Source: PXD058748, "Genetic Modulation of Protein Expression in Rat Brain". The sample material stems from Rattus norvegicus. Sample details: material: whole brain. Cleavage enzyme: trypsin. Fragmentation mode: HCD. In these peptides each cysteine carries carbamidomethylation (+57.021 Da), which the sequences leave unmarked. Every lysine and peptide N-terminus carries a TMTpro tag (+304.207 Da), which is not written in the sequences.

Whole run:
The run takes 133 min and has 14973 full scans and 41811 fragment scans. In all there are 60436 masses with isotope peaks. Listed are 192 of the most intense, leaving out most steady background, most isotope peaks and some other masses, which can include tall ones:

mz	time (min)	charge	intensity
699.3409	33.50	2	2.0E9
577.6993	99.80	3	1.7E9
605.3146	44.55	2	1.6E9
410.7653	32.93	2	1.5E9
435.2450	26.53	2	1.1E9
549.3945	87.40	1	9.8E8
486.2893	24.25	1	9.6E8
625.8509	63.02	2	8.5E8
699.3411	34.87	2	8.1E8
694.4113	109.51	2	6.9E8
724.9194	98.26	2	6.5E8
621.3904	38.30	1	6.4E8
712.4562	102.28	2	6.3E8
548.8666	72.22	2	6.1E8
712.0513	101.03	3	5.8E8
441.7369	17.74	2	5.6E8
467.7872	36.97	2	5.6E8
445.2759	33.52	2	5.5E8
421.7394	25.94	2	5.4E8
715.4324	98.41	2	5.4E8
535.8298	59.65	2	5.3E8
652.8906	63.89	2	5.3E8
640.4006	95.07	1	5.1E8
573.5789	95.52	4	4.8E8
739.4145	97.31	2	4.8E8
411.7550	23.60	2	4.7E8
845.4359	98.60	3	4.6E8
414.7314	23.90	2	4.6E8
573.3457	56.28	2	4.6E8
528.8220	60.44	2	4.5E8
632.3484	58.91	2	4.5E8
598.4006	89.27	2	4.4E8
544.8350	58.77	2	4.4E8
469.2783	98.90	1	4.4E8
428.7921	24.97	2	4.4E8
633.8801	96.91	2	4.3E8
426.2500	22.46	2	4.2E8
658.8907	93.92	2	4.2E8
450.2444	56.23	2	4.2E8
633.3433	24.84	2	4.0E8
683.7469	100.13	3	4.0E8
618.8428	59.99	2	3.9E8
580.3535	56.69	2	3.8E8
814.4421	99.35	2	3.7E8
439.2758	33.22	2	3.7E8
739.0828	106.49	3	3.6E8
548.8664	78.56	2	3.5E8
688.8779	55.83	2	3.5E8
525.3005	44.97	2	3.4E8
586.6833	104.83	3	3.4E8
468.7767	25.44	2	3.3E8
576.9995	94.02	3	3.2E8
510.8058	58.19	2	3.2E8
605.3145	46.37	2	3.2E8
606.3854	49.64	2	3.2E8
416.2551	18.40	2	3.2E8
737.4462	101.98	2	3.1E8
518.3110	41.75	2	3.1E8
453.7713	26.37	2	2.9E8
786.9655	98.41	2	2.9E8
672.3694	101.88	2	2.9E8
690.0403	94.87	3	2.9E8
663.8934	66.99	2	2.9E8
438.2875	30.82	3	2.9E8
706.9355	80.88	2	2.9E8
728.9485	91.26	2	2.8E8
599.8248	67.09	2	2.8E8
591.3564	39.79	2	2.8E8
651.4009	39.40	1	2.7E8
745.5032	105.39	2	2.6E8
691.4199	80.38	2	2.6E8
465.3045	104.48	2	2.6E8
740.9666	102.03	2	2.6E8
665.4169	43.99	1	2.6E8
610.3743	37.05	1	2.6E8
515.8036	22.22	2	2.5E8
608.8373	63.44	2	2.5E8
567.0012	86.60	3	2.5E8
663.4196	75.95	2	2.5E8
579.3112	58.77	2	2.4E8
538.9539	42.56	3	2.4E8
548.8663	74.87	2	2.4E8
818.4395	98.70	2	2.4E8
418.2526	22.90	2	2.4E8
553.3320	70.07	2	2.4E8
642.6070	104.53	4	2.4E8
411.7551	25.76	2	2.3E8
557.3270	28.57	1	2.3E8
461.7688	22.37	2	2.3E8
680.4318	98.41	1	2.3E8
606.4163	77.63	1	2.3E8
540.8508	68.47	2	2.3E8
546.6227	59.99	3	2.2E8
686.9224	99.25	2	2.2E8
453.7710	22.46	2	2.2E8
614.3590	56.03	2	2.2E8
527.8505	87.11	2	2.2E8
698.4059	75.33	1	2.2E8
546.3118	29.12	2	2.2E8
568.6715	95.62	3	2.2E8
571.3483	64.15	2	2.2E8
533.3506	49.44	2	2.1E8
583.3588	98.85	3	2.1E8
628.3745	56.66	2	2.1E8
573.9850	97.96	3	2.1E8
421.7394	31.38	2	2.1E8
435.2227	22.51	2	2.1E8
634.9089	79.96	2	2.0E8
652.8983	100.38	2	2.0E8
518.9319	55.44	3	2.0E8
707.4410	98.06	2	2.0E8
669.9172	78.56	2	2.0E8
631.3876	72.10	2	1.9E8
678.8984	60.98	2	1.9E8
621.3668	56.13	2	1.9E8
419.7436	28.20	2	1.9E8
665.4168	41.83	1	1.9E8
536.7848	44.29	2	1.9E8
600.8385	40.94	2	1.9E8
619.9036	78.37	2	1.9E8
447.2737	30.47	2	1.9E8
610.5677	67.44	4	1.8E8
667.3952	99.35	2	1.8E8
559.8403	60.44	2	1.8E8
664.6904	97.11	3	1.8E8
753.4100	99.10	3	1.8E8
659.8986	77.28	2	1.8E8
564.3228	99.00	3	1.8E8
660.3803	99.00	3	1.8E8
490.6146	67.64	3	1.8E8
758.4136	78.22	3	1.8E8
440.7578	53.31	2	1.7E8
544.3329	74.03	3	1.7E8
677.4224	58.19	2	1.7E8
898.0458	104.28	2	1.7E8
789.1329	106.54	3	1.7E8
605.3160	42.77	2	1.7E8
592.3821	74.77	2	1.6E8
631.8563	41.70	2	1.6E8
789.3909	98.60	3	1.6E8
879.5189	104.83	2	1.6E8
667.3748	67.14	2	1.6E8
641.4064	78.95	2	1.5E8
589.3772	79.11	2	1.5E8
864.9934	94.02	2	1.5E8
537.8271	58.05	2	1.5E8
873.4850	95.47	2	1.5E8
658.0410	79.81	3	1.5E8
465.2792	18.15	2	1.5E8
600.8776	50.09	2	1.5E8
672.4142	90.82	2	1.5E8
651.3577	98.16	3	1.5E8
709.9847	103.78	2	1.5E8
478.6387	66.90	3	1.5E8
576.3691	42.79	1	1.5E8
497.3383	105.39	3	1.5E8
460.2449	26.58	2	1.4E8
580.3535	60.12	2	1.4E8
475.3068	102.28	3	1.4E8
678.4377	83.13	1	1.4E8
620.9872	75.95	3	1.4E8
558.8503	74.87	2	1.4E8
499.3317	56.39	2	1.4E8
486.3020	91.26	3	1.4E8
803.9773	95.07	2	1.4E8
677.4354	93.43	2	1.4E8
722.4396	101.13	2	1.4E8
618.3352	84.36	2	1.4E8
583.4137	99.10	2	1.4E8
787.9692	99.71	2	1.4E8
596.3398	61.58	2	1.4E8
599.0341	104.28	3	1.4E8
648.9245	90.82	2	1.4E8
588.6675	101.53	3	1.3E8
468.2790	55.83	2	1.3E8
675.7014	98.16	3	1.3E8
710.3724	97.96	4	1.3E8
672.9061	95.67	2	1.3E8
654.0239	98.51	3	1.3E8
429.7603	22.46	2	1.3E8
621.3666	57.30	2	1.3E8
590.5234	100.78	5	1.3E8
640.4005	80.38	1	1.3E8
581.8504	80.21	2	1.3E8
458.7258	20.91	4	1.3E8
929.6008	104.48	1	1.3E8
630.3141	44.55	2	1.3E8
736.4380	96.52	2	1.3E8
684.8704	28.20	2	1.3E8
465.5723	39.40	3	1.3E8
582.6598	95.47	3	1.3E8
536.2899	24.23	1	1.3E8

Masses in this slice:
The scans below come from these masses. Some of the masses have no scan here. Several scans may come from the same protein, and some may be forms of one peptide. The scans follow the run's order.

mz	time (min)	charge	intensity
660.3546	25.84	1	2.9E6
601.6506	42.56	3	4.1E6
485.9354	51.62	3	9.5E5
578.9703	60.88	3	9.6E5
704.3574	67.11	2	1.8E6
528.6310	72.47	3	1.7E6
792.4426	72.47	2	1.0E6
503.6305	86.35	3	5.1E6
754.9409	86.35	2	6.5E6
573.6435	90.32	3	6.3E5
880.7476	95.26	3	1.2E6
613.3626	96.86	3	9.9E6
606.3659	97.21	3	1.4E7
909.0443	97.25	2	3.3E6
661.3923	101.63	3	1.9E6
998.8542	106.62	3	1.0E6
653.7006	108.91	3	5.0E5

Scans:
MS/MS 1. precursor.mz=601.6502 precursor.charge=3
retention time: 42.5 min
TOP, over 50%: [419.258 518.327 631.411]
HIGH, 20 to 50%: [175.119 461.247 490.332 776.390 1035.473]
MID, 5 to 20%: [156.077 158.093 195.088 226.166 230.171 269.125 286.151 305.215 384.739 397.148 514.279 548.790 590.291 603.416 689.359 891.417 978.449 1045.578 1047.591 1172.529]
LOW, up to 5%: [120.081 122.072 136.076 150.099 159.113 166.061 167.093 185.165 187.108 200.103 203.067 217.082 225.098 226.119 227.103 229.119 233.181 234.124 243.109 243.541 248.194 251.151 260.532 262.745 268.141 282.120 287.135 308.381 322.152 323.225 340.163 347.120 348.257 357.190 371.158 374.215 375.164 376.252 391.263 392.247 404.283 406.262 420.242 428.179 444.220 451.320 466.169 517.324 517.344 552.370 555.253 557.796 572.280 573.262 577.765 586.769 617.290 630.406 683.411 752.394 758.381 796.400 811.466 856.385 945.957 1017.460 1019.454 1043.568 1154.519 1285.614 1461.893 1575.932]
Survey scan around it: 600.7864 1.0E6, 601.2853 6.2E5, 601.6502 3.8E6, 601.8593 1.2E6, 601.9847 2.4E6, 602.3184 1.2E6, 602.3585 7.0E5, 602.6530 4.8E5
Peaks accounted for:
- y(1) +R, 175.119
- y(3) +AQ, 374.215
- y(4) +S, 461.247
- y(5) +E, 590.291
- y(6) +V, 689.359
- y(7) +S, 776.390
- y(8) +D, 891.417
- y(9) +S, 978.449
- y(10) +G, 1035.473
- y(11) +H, 1172.529
- y(11)++, 586.769
- y(12) +I, 1285.614
- b(1) +N, 419.258
- b(2) +V, 518.327
- b(3) +I, 631.411
- b(4)++ +H, 384.739
- b(7)++ +GSD, 514.279
- b(8)++ +S, 557.796
- y(1)-NH3, 158.093
- y(2)-NH3, 286.151
- y(3)-NH3, 357.190
- y(4)-NH3, 444.220
- y(5)-H2O, 572.280
- y(5)-NH3, 573.262
- y(5)-NH3++, 287.135
- y(7)-H2O, 758.381
- y(10)-H2O, 1017.460
- y(11)-H2O, 1154.519
- y(11)-H2O++, 577.765
- b(8)-H2O++, 548.790
- a(1), 391.263
- a(2), 490.332
- a(3), 603.416
- internal-SV-CO, 159.113
- internal-HG-CO, 167.093
- internal-SV, 187.108
- internal-HG, 195.088
- internal-AQ, 200.103
- internal-SD, 203.067
- internal-ES, 217.082
- internal-VE, 229.119
- internal-IH, 251.151
- internal-HGS, 282.120
- internal-GSDS, 347.120
- internal-HGSD, 397.148
- cleaved tag, 305.215
Peptide: NVIHGSDSVESAQR - high, 99%

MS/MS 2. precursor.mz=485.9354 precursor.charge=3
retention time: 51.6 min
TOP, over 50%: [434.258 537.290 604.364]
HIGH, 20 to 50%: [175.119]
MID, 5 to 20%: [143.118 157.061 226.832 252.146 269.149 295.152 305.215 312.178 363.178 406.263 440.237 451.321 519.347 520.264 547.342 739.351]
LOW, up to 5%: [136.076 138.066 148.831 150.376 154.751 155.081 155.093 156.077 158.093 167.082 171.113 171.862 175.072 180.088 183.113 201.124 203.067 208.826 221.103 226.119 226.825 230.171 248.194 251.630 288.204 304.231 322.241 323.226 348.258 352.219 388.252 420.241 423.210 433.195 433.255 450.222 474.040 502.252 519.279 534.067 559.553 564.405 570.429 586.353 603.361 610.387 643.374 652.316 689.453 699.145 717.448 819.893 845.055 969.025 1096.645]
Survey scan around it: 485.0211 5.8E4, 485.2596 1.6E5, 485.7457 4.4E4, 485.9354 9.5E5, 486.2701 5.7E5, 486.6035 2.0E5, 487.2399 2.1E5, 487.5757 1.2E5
Peaks accounted for:
- y(1) +R, 175.119
- y(2) +H, 312.178
- y(3) +Q, 440.237
- y(4) +P, 537.290
- y(4)++, 269.149
- y(5) +D, 652.316
- y(6) +S, 739.351
- b(1) +E, 434.258
- b(2) +I, 547.342
- b(3) +G, 604.364
- b(4) +I, 717.448
- y(1)-NH3, 158.093
- y(2)-NH3, 295.152
- y(3)-NH3, 423.210
- y(4)-H2O, 519.279
- y(4)-NH3, 520.264
- b(3)-H2O, 586.353
- a(1), 406.263
- a(2), 519.347
- a(4), 689.453
- internal-IG-CO, 143.118
- internal-IG, 171.113
- internal-SD-CO, 175.072
- internal-IS-H2O, 183.113
- internal-IS, 201.124
- internal-SD, 203.067
- internal-PQ, 226.119
- internal-PQH, 363.178
- cleaved tag, 305.215
Peptide: EIGISDPQHR - high, 99%

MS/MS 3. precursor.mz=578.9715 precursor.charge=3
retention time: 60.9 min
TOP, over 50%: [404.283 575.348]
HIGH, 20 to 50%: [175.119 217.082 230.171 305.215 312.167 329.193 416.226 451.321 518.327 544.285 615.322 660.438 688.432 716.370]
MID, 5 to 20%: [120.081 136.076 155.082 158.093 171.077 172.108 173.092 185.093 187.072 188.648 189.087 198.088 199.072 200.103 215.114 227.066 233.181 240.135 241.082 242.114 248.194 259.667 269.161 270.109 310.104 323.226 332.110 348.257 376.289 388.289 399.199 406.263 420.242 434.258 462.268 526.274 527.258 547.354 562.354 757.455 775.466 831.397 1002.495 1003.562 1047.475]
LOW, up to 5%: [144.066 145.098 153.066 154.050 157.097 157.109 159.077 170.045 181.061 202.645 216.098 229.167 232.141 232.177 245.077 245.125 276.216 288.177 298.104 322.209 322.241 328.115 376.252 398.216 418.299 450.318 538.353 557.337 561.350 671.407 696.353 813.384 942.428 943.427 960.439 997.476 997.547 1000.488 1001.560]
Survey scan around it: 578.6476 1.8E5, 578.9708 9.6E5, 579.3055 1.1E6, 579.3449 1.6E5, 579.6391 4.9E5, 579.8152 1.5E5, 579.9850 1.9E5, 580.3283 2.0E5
Peaks accounted for:
- y(1) +R, 175.119
- y(2) +G, 232.141
- y(3) +P, 329.193
- y(4) +S, 416.226
- y(5) +Q, 544.285
- y(6) +A, 615.322
- y(7) +T, 716.370
- y(8) +D, 831.397
- y(9) +E, 960.439
- y(10) +S, 1047.475
- b(1) +V, 404.283
- b(2) +N, 518.327
- b(3) +G, 575.348
- b(4) +L, 688.432
- b(5) +S, 775.466
- y(1)-H2O, 157.109
- y(1)-NH3, 158.093
- y(2)-NH3, 215.114
- y(3)-NH3, 312.167
- y(4)-H2O, 398.216
- y(4)-NH3, 399.199
- y(4)-NH3++, 200.103
- y(5)-H2O, 526.274
- y(5)-NH3, 527.258
- y(8)-H2O, 813.384
- y(9)-H2O, 942.428
- b(3)-H2O, 557.337
- b(4)-NH3, 671.407
- b(5)-H2O, 757.455
- a(1), 376.289
- a(3), 547.354
- a(4), 660.438
- internal-TA-CO, 145.098
- internal-PG, 155.082
- internal-SP-CO, 157.097
- internal-TA, 173.092
- internal-SP, 185.093
- internal-SE-CO, 189.087
- internal-QS-H2O, 198.088
- internal-SE-H2O, 199.072
- internal-QS, 216.098
- internal-SE, 217.082
- internal-ED-H2O, 227.066
- internal-SPG, 242.114
- internal-ED, 245.077
- internal-SED, 332.110
- cleaved tag, 305.215
Peptide: VNGLSEDTAQSPGR - high, 99%

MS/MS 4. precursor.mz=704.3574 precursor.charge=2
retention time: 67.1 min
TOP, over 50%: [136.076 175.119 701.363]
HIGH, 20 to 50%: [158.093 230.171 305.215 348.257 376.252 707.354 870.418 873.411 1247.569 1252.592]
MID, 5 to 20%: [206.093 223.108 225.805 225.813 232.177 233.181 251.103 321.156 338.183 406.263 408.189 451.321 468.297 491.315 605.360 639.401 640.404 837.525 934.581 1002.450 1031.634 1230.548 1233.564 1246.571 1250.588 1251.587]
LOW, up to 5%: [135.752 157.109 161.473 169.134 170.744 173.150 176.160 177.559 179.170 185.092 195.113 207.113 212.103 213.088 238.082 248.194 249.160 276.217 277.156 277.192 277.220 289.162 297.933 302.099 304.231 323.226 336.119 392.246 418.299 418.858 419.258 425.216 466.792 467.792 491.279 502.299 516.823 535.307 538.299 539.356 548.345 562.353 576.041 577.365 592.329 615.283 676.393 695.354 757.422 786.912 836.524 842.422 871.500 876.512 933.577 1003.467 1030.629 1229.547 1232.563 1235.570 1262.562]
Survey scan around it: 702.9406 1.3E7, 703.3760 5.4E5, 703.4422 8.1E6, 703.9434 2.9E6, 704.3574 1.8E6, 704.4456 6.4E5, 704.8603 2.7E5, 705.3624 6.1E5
Peaks accounted for:
- y(1) +R, 175.119
- y(2) +Y, 338.183
- y(3) +S, 425.216
- y(4) +L, 538.299
- y(5) +Y, 701.363
- y(7) +GD, 873.411
- y(8) +E, 1002.450
- b(1) +T, 406.263
- b(2) +E, 535.307
- b(3) +G, 592.329
- b(4) +D, 707.354
- b(5) +Y, 870.418
- y(1)-H2O, 157.109
- y(1)-NH3, 158.093
- y(2)-NH3, 321.156
- y(3)-NH3, 408.189
- a(5), 842.422
- precursor-H2O++, 695.354
- internal-SY-CO, 223.108
- internal-YL-CO, 249.160
- internal-SY, 251.103
- internal-YL, 277.156
- internal-EGD, 302.099
- internal-GDY, 336.119
- Y immonium, 136.076
- cleaved tag, 305.215
Peptide: TEGDYLSYR - high, 99%

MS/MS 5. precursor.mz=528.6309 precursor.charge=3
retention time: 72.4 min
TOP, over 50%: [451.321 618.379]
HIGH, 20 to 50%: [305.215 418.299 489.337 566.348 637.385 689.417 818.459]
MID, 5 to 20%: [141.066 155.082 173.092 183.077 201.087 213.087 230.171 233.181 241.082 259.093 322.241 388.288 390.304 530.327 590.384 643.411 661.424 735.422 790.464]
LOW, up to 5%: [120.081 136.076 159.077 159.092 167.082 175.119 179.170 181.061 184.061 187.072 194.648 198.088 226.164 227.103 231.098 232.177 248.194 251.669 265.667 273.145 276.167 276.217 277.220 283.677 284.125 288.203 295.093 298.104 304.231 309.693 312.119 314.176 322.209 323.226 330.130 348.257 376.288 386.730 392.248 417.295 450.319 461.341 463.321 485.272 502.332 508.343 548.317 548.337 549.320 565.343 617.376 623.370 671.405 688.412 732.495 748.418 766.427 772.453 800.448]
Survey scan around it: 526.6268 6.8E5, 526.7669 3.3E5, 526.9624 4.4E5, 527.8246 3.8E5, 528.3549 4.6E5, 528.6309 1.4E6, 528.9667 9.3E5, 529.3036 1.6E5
Peaks accounted for:
- y(1) +K, 451.321
- y(1)++, 226.164
- y(2) +D, 566.348
- y(2)++, 283.677
- y(3) +A, 637.385
- y(4) +E, 766.427
- b(1) +L, 418.299
- b(2) +A, 489.337
- b(3) +E, 618.379
- b(4) +A, 689.417
- b(5) +E, 818.459
- y(2)-H2O, 548.337
- y(2)-NH3, 549.320
- y(4)-H2O, 748.418
- b(4)-H2O, 671.405
- b(5)-H2O, 800.448
- a(1), 390.304
- a(2), 461.341
- a(3), 590.384
- a(4), 661.424
- a(5), 790.464
- internal-AD-CO, 159.077
- internal-AE-CO, 173.092
- internal-AE-H2O, 183.077
- internal-AD, 187.072
- internal-AE, 201.087
- internal-EE-CO, 231.098
- internal-EE-H2O, 241.082
- internal-EE, 259.093
- internal-EAE-H2O, 312.119
- internal-EAE, 330.130
- cleaved tag, 305.215
Peptide: LAEAEEADK - high, 99%

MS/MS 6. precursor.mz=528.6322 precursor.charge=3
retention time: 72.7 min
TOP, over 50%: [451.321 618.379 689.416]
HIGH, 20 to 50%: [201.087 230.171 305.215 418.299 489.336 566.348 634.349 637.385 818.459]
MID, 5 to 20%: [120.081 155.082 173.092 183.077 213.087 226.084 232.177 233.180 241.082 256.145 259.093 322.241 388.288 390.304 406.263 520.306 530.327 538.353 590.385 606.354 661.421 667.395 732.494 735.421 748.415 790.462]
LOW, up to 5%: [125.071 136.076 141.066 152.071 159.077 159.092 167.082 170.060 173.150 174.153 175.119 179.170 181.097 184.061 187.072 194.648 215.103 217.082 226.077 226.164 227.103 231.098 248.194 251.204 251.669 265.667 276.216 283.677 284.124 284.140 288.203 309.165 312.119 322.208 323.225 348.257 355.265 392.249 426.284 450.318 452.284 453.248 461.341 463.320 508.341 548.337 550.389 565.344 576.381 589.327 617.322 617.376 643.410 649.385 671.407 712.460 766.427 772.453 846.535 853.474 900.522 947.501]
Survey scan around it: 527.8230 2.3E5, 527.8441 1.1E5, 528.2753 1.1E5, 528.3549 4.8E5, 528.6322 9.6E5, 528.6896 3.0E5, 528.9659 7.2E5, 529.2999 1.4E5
The same precursor as scan 5 and at about the same time. Recurring here: scan 5's b(4), b(5), y(1), y(1)++, y(2), y(2)++, y(3) and y(4).
Peaks accounted for:
- y(1) +K, 451.321
- y(1)++, 226.164
- y(2) +D, 566.348
- y(2)++, 283.677
- y(3) +A, 637.385
- y(4) +E, 766.427
- b(1) +L, 418.299
- b(2) +A, 489.336
- b(3) +E, 618.379
- b(4) +A, 689.416
- b(5) +E, 818.459
- b(6) +E, 947.501
- y(2)-H2O, 548.337
- y(4)-H2O, 748.415
- b(4)-H2O, 671.407
- a(1), 390.304
- a(2), 461.341
- a(3), 590.385
- a(4), 661.421
- a(5), 790.462
- internal-AD-CO, 159.077
- internal-AE-CO, 173.092
- internal-AE-H2O, 183.077
- internal-AD, 187.072
- internal-AE, 201.087
- internal-EE-CO, 231.098
- internal-EE-H2O, 241.082
- internal-EE, 259.093
- cleaved tag, 305.215
Peptide: LAEAEEADK - high, 99%

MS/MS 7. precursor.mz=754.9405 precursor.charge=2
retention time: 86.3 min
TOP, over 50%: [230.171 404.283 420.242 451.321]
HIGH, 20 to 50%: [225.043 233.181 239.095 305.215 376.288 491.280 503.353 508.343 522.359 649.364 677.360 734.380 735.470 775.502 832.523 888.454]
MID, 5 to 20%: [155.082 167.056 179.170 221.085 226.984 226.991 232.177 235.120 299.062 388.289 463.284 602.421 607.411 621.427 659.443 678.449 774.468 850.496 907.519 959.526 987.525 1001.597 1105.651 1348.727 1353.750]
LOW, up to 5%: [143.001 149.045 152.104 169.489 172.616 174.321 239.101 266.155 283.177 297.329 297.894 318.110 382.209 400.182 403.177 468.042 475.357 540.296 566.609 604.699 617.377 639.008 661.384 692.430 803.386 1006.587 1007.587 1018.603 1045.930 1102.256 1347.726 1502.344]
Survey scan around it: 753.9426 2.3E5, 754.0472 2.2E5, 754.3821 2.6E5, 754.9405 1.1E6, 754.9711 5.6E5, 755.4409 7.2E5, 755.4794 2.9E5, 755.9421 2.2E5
Peaks accounted for:
- y(1) +K, 451.321
- y(2) +A, 522.359
- y(3) +V, 621.427
- y(4) +G, 678.449
- y(5) +P, 775.502
- y(6) +G, 832.523
- y(7) +W, 1018.603
- b(1) +D, 420.242
- b(2) +A, 491.280
- b(3) +W, 677.360
- b(4) +G, 734.380
- b(6) +PG, 888.454
- b(7) +V, 987.525
- a(2), 463.284
- a(3), 649.364
- a(7), 959.526
- internal-GP, 155.082
- cleaved tag, 305.215
Peptide: DAWGPGVAK - high, 99%

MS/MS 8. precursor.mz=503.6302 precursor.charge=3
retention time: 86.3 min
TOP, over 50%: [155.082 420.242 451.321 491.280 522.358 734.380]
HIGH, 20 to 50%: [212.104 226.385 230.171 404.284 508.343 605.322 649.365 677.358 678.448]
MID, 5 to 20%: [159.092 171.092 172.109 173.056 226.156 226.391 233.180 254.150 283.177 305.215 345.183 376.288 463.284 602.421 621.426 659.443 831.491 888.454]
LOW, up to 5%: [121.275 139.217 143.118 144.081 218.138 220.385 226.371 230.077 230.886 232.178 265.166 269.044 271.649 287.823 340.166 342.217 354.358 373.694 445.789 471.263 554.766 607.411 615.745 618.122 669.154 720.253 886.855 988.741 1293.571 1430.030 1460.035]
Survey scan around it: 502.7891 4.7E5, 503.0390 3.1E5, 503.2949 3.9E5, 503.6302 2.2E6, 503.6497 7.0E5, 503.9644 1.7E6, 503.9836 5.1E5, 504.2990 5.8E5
Same neutral mass as scan 7, in a different charge state and at about the same time. Shared peaks include that scan's b(2), b(3), b(4), b(6), y(1), y(2), y(3) and y(4).
Peaks accounted for:
- y(1) +K, 451.321
- y(2) +A, 522.358
- y(3) +V, 621.426
- y(4) +G, 678.448
- b(1) +D, 420.242
- b(2) +A, 491.280
- b(3) +W, 677.358
- b(4) +G, 734.380
- b(6) +PG, 888.454
- a(2), 463.284
- a(3), 649.365
- internal-GP, 155.082
- internal-GPG, 212.104
- internal-PGV, 254.150
- W immonium, 159.092
- cleaved tag, 305.215
Peptide: DAWGPGVAK - high, 99%

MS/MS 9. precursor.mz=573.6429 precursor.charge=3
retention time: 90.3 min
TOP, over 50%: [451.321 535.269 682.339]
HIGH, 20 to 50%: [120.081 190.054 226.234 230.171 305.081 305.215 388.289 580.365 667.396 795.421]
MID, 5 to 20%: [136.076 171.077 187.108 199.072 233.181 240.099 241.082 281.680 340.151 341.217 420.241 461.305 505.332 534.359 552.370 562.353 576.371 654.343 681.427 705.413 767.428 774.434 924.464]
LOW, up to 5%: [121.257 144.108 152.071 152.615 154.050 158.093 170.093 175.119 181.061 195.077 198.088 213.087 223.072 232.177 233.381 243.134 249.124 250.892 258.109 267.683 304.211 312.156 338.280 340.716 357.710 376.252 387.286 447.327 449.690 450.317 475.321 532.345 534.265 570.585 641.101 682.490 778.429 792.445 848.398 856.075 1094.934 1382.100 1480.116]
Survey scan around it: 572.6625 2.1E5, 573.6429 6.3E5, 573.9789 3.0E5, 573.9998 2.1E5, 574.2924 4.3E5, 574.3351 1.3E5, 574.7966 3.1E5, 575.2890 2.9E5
Peaks accounted for:
- y(1) +K, 451.321
- y(2) +E, 580.365
- y(3) +S, 667.396
- b(1) +D, 420.241
- b(2) +D, 535.269
- b(3) +F, 682.339
- b(4) +L, 795.421
- b(5) +E, 924.464
- y(2)-H2O, 562.353
- y(2)-H2O++, 281.680
- y(4)-NH3, 778.429
- a(3), 654.343
- a(4), 767.428
- internal-EQ-H2O, 240.099
- internal-LE, 243.134
- internal-EQ, 258.109
- F immonium, 120.081
- cleaved tag, 305.215
Peptide: DDFLEQSEK - high, 99%

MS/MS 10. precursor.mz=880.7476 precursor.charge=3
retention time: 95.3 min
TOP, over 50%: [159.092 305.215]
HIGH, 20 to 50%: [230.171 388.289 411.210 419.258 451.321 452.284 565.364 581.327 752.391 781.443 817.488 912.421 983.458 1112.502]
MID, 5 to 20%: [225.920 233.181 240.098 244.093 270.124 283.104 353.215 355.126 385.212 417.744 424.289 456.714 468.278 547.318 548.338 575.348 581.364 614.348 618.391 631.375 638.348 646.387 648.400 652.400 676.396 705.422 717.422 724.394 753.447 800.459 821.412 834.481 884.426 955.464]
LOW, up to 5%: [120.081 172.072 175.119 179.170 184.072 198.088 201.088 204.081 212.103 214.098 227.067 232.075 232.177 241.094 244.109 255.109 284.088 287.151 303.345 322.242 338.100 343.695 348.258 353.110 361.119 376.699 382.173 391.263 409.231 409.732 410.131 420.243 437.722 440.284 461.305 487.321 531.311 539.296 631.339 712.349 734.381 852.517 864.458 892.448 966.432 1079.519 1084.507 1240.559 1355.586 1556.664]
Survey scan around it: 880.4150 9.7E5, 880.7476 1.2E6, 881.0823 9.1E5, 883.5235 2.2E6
Peaks accounted for:
- y(1) +K, 451.321
- y(2) +N, 565.364
- b(1) +F, 452.284
- b(2) +E, 581.327
- b(3) +G, 638.348
- b(4) +N, 752.391
- b(5) +C, 912.421
- b(6) +A, 983.458
- b(7) +E, 1112.502
- b(8) +Q, 1240.559
- b(9) +D, 1355.586
- b(12) +GSG, 1556.664
- y(2)-NH3, 548.338
- y(3)-CH4SO, 648.400
- y(4)-CH4SO, 834.481
- b(4)-H2O, 734.381
- b(6)-NH3, 966.432
- a(1), 424.289
- a(4), 724.394
- a(5), 884.426
- a(6), 955.464
- a(7), 1084.507
- internal-CAE, 361.119
- F immonium, 120.081
- W immonium, 159.092
- cleaved tag, 305.215
Peptide: FEGNCAEQDGSGWWM(+15.99)NK - high, 98%

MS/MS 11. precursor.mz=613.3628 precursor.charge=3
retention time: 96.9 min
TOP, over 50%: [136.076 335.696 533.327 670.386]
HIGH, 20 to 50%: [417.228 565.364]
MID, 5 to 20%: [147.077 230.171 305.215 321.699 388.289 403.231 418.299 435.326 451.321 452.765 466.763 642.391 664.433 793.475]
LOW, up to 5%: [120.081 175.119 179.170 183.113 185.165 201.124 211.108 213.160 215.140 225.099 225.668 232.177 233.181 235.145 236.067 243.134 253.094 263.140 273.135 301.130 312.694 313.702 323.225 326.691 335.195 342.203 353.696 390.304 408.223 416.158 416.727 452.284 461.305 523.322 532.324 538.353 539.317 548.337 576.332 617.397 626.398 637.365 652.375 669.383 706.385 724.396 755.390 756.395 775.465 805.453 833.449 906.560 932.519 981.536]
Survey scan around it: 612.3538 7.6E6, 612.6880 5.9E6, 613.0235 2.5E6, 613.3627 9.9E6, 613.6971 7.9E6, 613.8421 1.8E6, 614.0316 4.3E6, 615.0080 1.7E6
Peaks accounted for:
- y(1) +K, 451.321
- y(2) +N, 565.364
- y(3) +V, 664.433
- y(4) +E, 793.475
- y(5) +I, 906.560
- b(1) +I, 418.299
- b(2) +D, 533.327
- b(3) +H, 670.386
- b(3)++, 335.696
- b(4) +Y, 833.449
- b(4)++, 417.228
- b(5) +V, 932.519
- b(5)++, 466.763
- b(8)++ +IEV, 637.365
- y(2)-NH3, 548.337
- y(4)-H2O, 775.465
- y(7)-NH3++, 576.332
- b(3)-H2O, 652.375
- b(3)-H2O++, 326.691
- b(4)-H2O++, 408.223
- a(1), 390.304
- a(3), 642.391
- a(4), 805.453
- internal-VI-CO, 185.165
- internal-VI, 213.160
- internal-IE-CO, 215.140
- internal-DH-CO, 225.099
- internal-YV-CO, 235.145
- internal-IE, 243.134
- internal-DH, 253.094
- internal-YV, 263.140
- internal-HY-CO, 273.135
- internal-HY, 301.130
- internal-VIE, 342.203
- internal-DHY, 416.158
- Y immonium, 136.076
- cleaved tag, 305.215
Peptide: IDHYVIEVNK - high, 99%

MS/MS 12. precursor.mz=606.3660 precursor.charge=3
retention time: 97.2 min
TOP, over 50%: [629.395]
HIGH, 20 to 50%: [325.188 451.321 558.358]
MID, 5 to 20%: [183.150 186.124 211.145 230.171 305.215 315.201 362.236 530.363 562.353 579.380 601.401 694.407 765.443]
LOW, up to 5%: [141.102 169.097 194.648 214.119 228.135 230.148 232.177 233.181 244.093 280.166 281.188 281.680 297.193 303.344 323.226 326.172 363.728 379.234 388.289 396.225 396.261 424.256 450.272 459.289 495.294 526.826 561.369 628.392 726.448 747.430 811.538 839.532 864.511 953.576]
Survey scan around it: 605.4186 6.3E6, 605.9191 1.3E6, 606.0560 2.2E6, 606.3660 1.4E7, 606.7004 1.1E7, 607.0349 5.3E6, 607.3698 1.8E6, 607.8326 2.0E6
Peaks accounted for:
- y(1) +K, 451.321
- y(2) +Q, 579.380
- y(3) +D, 694.407
- y(4) +A, 765.443
- y(5) +V, 864.511
- b(1) +G, 362.236
- b(2) +P, 459.289
- b(3) +V, 558.358
- b(4) +A, 629.395
- b(5) +P, 726.448
- b(6) +L, 839.532
- b(7) +N, 953.576
- y(2)-H2O, 561.369
- y(2)-NH3, 562.353
- y(2)-NH3++, 281.680
- y(4)-H2O, 747.430
- a(3), 530.363
- a(4), 601.401
- a(6), 811.538
- internal-AP-CO, 141.102
- internal-AP, 169.097
- internal-PL-CO, 183.150
- internal-NV-CO, 186.124
- internal-PL, 211.145
- internal-NV, 214.119
- internal-LN, 228.135
- internal-DQ, 244.093
- internal-PLN, 325.188
- internal-APLN, 396.225
- internal-PLNV, 424.256
- internal-PLNVA, 495.294
- cleaved tag, 305.215
Peptide: GPVAPLNVADQK - high, 99%

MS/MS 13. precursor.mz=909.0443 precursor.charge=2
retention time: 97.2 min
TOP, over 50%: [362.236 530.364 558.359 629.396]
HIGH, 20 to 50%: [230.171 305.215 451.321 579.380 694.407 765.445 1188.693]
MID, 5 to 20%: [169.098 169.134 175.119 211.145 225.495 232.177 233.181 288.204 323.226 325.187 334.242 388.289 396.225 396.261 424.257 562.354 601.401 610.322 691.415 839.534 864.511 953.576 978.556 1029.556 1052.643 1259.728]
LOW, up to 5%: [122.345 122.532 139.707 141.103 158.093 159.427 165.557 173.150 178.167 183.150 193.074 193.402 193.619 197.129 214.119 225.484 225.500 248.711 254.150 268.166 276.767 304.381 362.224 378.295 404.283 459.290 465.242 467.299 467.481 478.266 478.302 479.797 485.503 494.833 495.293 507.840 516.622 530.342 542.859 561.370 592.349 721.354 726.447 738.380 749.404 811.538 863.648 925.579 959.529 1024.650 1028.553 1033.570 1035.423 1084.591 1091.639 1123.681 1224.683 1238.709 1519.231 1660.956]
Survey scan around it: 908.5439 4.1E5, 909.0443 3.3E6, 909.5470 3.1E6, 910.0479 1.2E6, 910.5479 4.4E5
Same neutral mass as scan 12, at another charge and at about the same time. The peaks in common include that scan's b(5), b(6), b(7), y(1), y(2), y(3), y(4) and y(5).
Peaks accounted for:
- y(1) +K, 451.321
- y(2) +Q, 579.380
- y(3) +D, 694.407
- y(4) +A, 765.445
- y(5) +V, 864.511
- y(6) +N, 978.556
- y(7) +L, 1091.639
- y(8) +P, 1188.693
- y(9) +A, 1259.728
- b(1) +G, 362.236
- b(2) +P, 459.290
- b(3) +V, 558.359
- b(4) +A, 629.396
- b(5) +P, 726.447
- b(6) +L, 839.534
- b(7) +N, 953.576
- b(8) +V, 1052.643
- b(9) +A, 1123.681
- b(10) +D, 1238.709
- y(2)-H2O, 561.370
- y(2)-NH3, 562.354
- a(1), 334.242
- a(3), 530.364
- a(4), 601.401
- a(6), 811.538
- a(7), 925.579
- a(8), 1024.650
- internal-AP-CO, 141.103
- internal-AP, 169.098
- internal-PV-CO, 169.134
- internal-PL-CO, 183.150
- internal-PV, 197.129
- internal-PL, 211.145
- internal-NV, 214.119
- internal-PVA, 268.166
- internal-PLN, 325.187
- internal-APLN, 396.225
- internal-PLNV, 424.257
- internal-PVAPL, 478.302
- internal-PLNVA, 495.293
- internal-PVAPLN, 592.349
- internal-PLNVAD, 610.322
- cleaved tag, 305.215
Peptide: GPVAPLNVADQK - high, 99%

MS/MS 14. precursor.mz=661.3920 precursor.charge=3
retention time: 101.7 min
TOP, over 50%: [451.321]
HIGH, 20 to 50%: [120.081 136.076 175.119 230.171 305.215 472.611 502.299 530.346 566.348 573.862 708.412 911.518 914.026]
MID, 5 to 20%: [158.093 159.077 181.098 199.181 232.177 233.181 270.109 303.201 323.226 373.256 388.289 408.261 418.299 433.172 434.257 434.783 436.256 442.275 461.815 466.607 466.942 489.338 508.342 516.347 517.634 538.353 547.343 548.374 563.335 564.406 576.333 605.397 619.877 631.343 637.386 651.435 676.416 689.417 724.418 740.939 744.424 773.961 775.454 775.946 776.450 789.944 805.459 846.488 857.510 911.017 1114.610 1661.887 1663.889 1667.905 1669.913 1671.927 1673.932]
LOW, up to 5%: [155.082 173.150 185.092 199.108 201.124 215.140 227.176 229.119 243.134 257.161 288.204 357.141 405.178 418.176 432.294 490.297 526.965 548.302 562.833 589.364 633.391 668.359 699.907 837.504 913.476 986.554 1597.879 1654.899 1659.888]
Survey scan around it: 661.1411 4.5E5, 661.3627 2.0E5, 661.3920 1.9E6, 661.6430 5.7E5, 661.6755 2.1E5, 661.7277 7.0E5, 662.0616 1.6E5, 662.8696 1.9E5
Peaks accounted for:
- y(1) +R, 175.119
- y(3) +VV, 373.256
- y(4) +E, 502.299
- y(5) +E, 631.343
- y(6) +L, 744.424
- y(7) +I, 857.510
- y(8) +E, 986.554
- y(9) +Q, 1114.610
- y(10)++ +K, 773.961
- b(1) +M, 436.256
- b(2)++ +K, 434.783
- b(4)++ +QE, 563.335
- b(5)++ +I, 619.877
- b(6)++ +L, 676.416
- b(7)++ +E, 740.939
- b(8)++ +E, 805.459
- y(1)-NH3, 158.093
- y(2)-NH3, 257.161
- b(3)-NH3++, 490.297
- b(9)-NH3++, 846.488
- a(1), 408.261
- cleaved tag, 305.215
Peptide: MKQEILEEVVR - high, 99%

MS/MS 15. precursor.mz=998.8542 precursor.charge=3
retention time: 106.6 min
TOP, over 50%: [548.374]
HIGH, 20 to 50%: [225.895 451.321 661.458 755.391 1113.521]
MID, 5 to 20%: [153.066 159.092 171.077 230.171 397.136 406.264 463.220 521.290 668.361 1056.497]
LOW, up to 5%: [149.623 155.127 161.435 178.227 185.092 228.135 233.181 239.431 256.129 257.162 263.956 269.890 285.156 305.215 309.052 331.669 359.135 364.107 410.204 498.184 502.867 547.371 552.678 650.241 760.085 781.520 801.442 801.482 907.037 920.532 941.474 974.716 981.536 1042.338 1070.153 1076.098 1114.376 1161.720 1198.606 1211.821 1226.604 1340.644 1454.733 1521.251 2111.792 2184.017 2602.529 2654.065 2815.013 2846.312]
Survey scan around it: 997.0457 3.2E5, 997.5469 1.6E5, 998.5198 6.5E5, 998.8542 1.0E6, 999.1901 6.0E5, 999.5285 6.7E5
Peaks accounted for:
- y(1) +K, 451.321
- y(2) +P, 548.374
- y(3) +L, 661.458
- b(1) +T, 406.264
- b(2) +D, 521.290
- b(3) +F, 668.361
- b(4) +S, 755.391
- b(5) +W, 941.474
- b(6) +D, 1056.497
- b(7) +G, 1113.521
- b(8) +I, 1226.604
- b(9) +N, 1340.644
- a(8), 1198.606
- internal-IN, 228.135
- internal-GIN, 285.156
- internal-WDG, 359.135
- W immonium, 159.092
- cleaved tag, 305.215
Peptide: TDFSWDGINLSM(+15.99)EDTTSILPK - high, 99%

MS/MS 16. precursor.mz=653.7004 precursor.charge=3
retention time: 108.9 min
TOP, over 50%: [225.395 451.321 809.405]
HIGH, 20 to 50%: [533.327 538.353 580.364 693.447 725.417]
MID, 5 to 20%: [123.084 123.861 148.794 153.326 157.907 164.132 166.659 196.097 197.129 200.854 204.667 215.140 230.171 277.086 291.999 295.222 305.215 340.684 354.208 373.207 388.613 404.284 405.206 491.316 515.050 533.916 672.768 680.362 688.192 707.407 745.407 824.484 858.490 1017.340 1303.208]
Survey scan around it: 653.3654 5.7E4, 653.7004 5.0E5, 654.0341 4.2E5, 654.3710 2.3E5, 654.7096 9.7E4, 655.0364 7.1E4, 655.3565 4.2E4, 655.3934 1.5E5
Peaks accounted for:
- y(1) +K, 451.321
- y(2) +E, 580.364
- y(3) +L, 693.447
- y(4) +M, 824.484
- b(1) +V, 404.284
- b(2) +E, 533.327
- b(3) +M(+15.99), 680.362
- b(4) +E, 809.405
- b(4)-CH4SO, 745.407
- b(5)-CH4SO, 858.490
- internal-EM(+15.99), 277.086
- cleaved tag, 305.215
Peptide: VEM(+15.99)EIVNMLEK - high, 99%

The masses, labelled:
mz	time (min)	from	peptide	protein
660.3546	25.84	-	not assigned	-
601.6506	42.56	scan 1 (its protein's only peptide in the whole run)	NVIHGSDSVESAQR	Nme3 (rests on one peptide)
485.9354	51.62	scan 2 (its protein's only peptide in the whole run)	EIGISDPQHR	Anks1a (rests on one peptide)
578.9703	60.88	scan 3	VNGLSEDTAQSPGR	Erbin
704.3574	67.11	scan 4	TEGDYLSYR	Erbin
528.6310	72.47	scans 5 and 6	LAEAEEADK	Tfrc
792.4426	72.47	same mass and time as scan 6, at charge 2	LAEAEEADK	Tfrc
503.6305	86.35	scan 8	DAWGPGVAK	Tfrc
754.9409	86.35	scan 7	DAWGPGVAK	Tfrc
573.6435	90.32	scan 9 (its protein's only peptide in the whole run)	DDFLEQSEK	Serpinf2 (rests on one peptide)
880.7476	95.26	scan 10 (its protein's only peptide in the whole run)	FEGNCAEQDGSGWWM(+15.99)NK	Fgg (rests on one peptide)
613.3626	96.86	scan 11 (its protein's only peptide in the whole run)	IDHYVIEVNK	Rbsn (rests on one peptide)
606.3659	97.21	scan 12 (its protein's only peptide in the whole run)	GPVAPLNVADQK	Slc12a2 (rests on one peptide)
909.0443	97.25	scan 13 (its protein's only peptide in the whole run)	GPVAPLNVADQK	Slc12a2 (rests on one peptide)
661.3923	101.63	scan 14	MKQEILEEVVR	Evl
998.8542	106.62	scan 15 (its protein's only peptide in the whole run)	TDFSWDGINLSM(+15.99)EDTTSILPK	Fam131b (rests on one peptide)
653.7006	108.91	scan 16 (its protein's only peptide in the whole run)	VEM(+15.99)EIVNMLEK	Tmod1 (rests on one peptide)

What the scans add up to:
- Scans 3 and 4: 2 peptides of Erbin (Erbin, A0A8I6AE43). These scans cover residues 819-832 and 1094-1102 of its 1451 residues.
- Scans 5, 6, 7 and 8: 2 peptides of Transferrin receptor protein 1 (Tfrc, Q99376). These scans cover residues 101-109 and 411-419 of its 761 residues.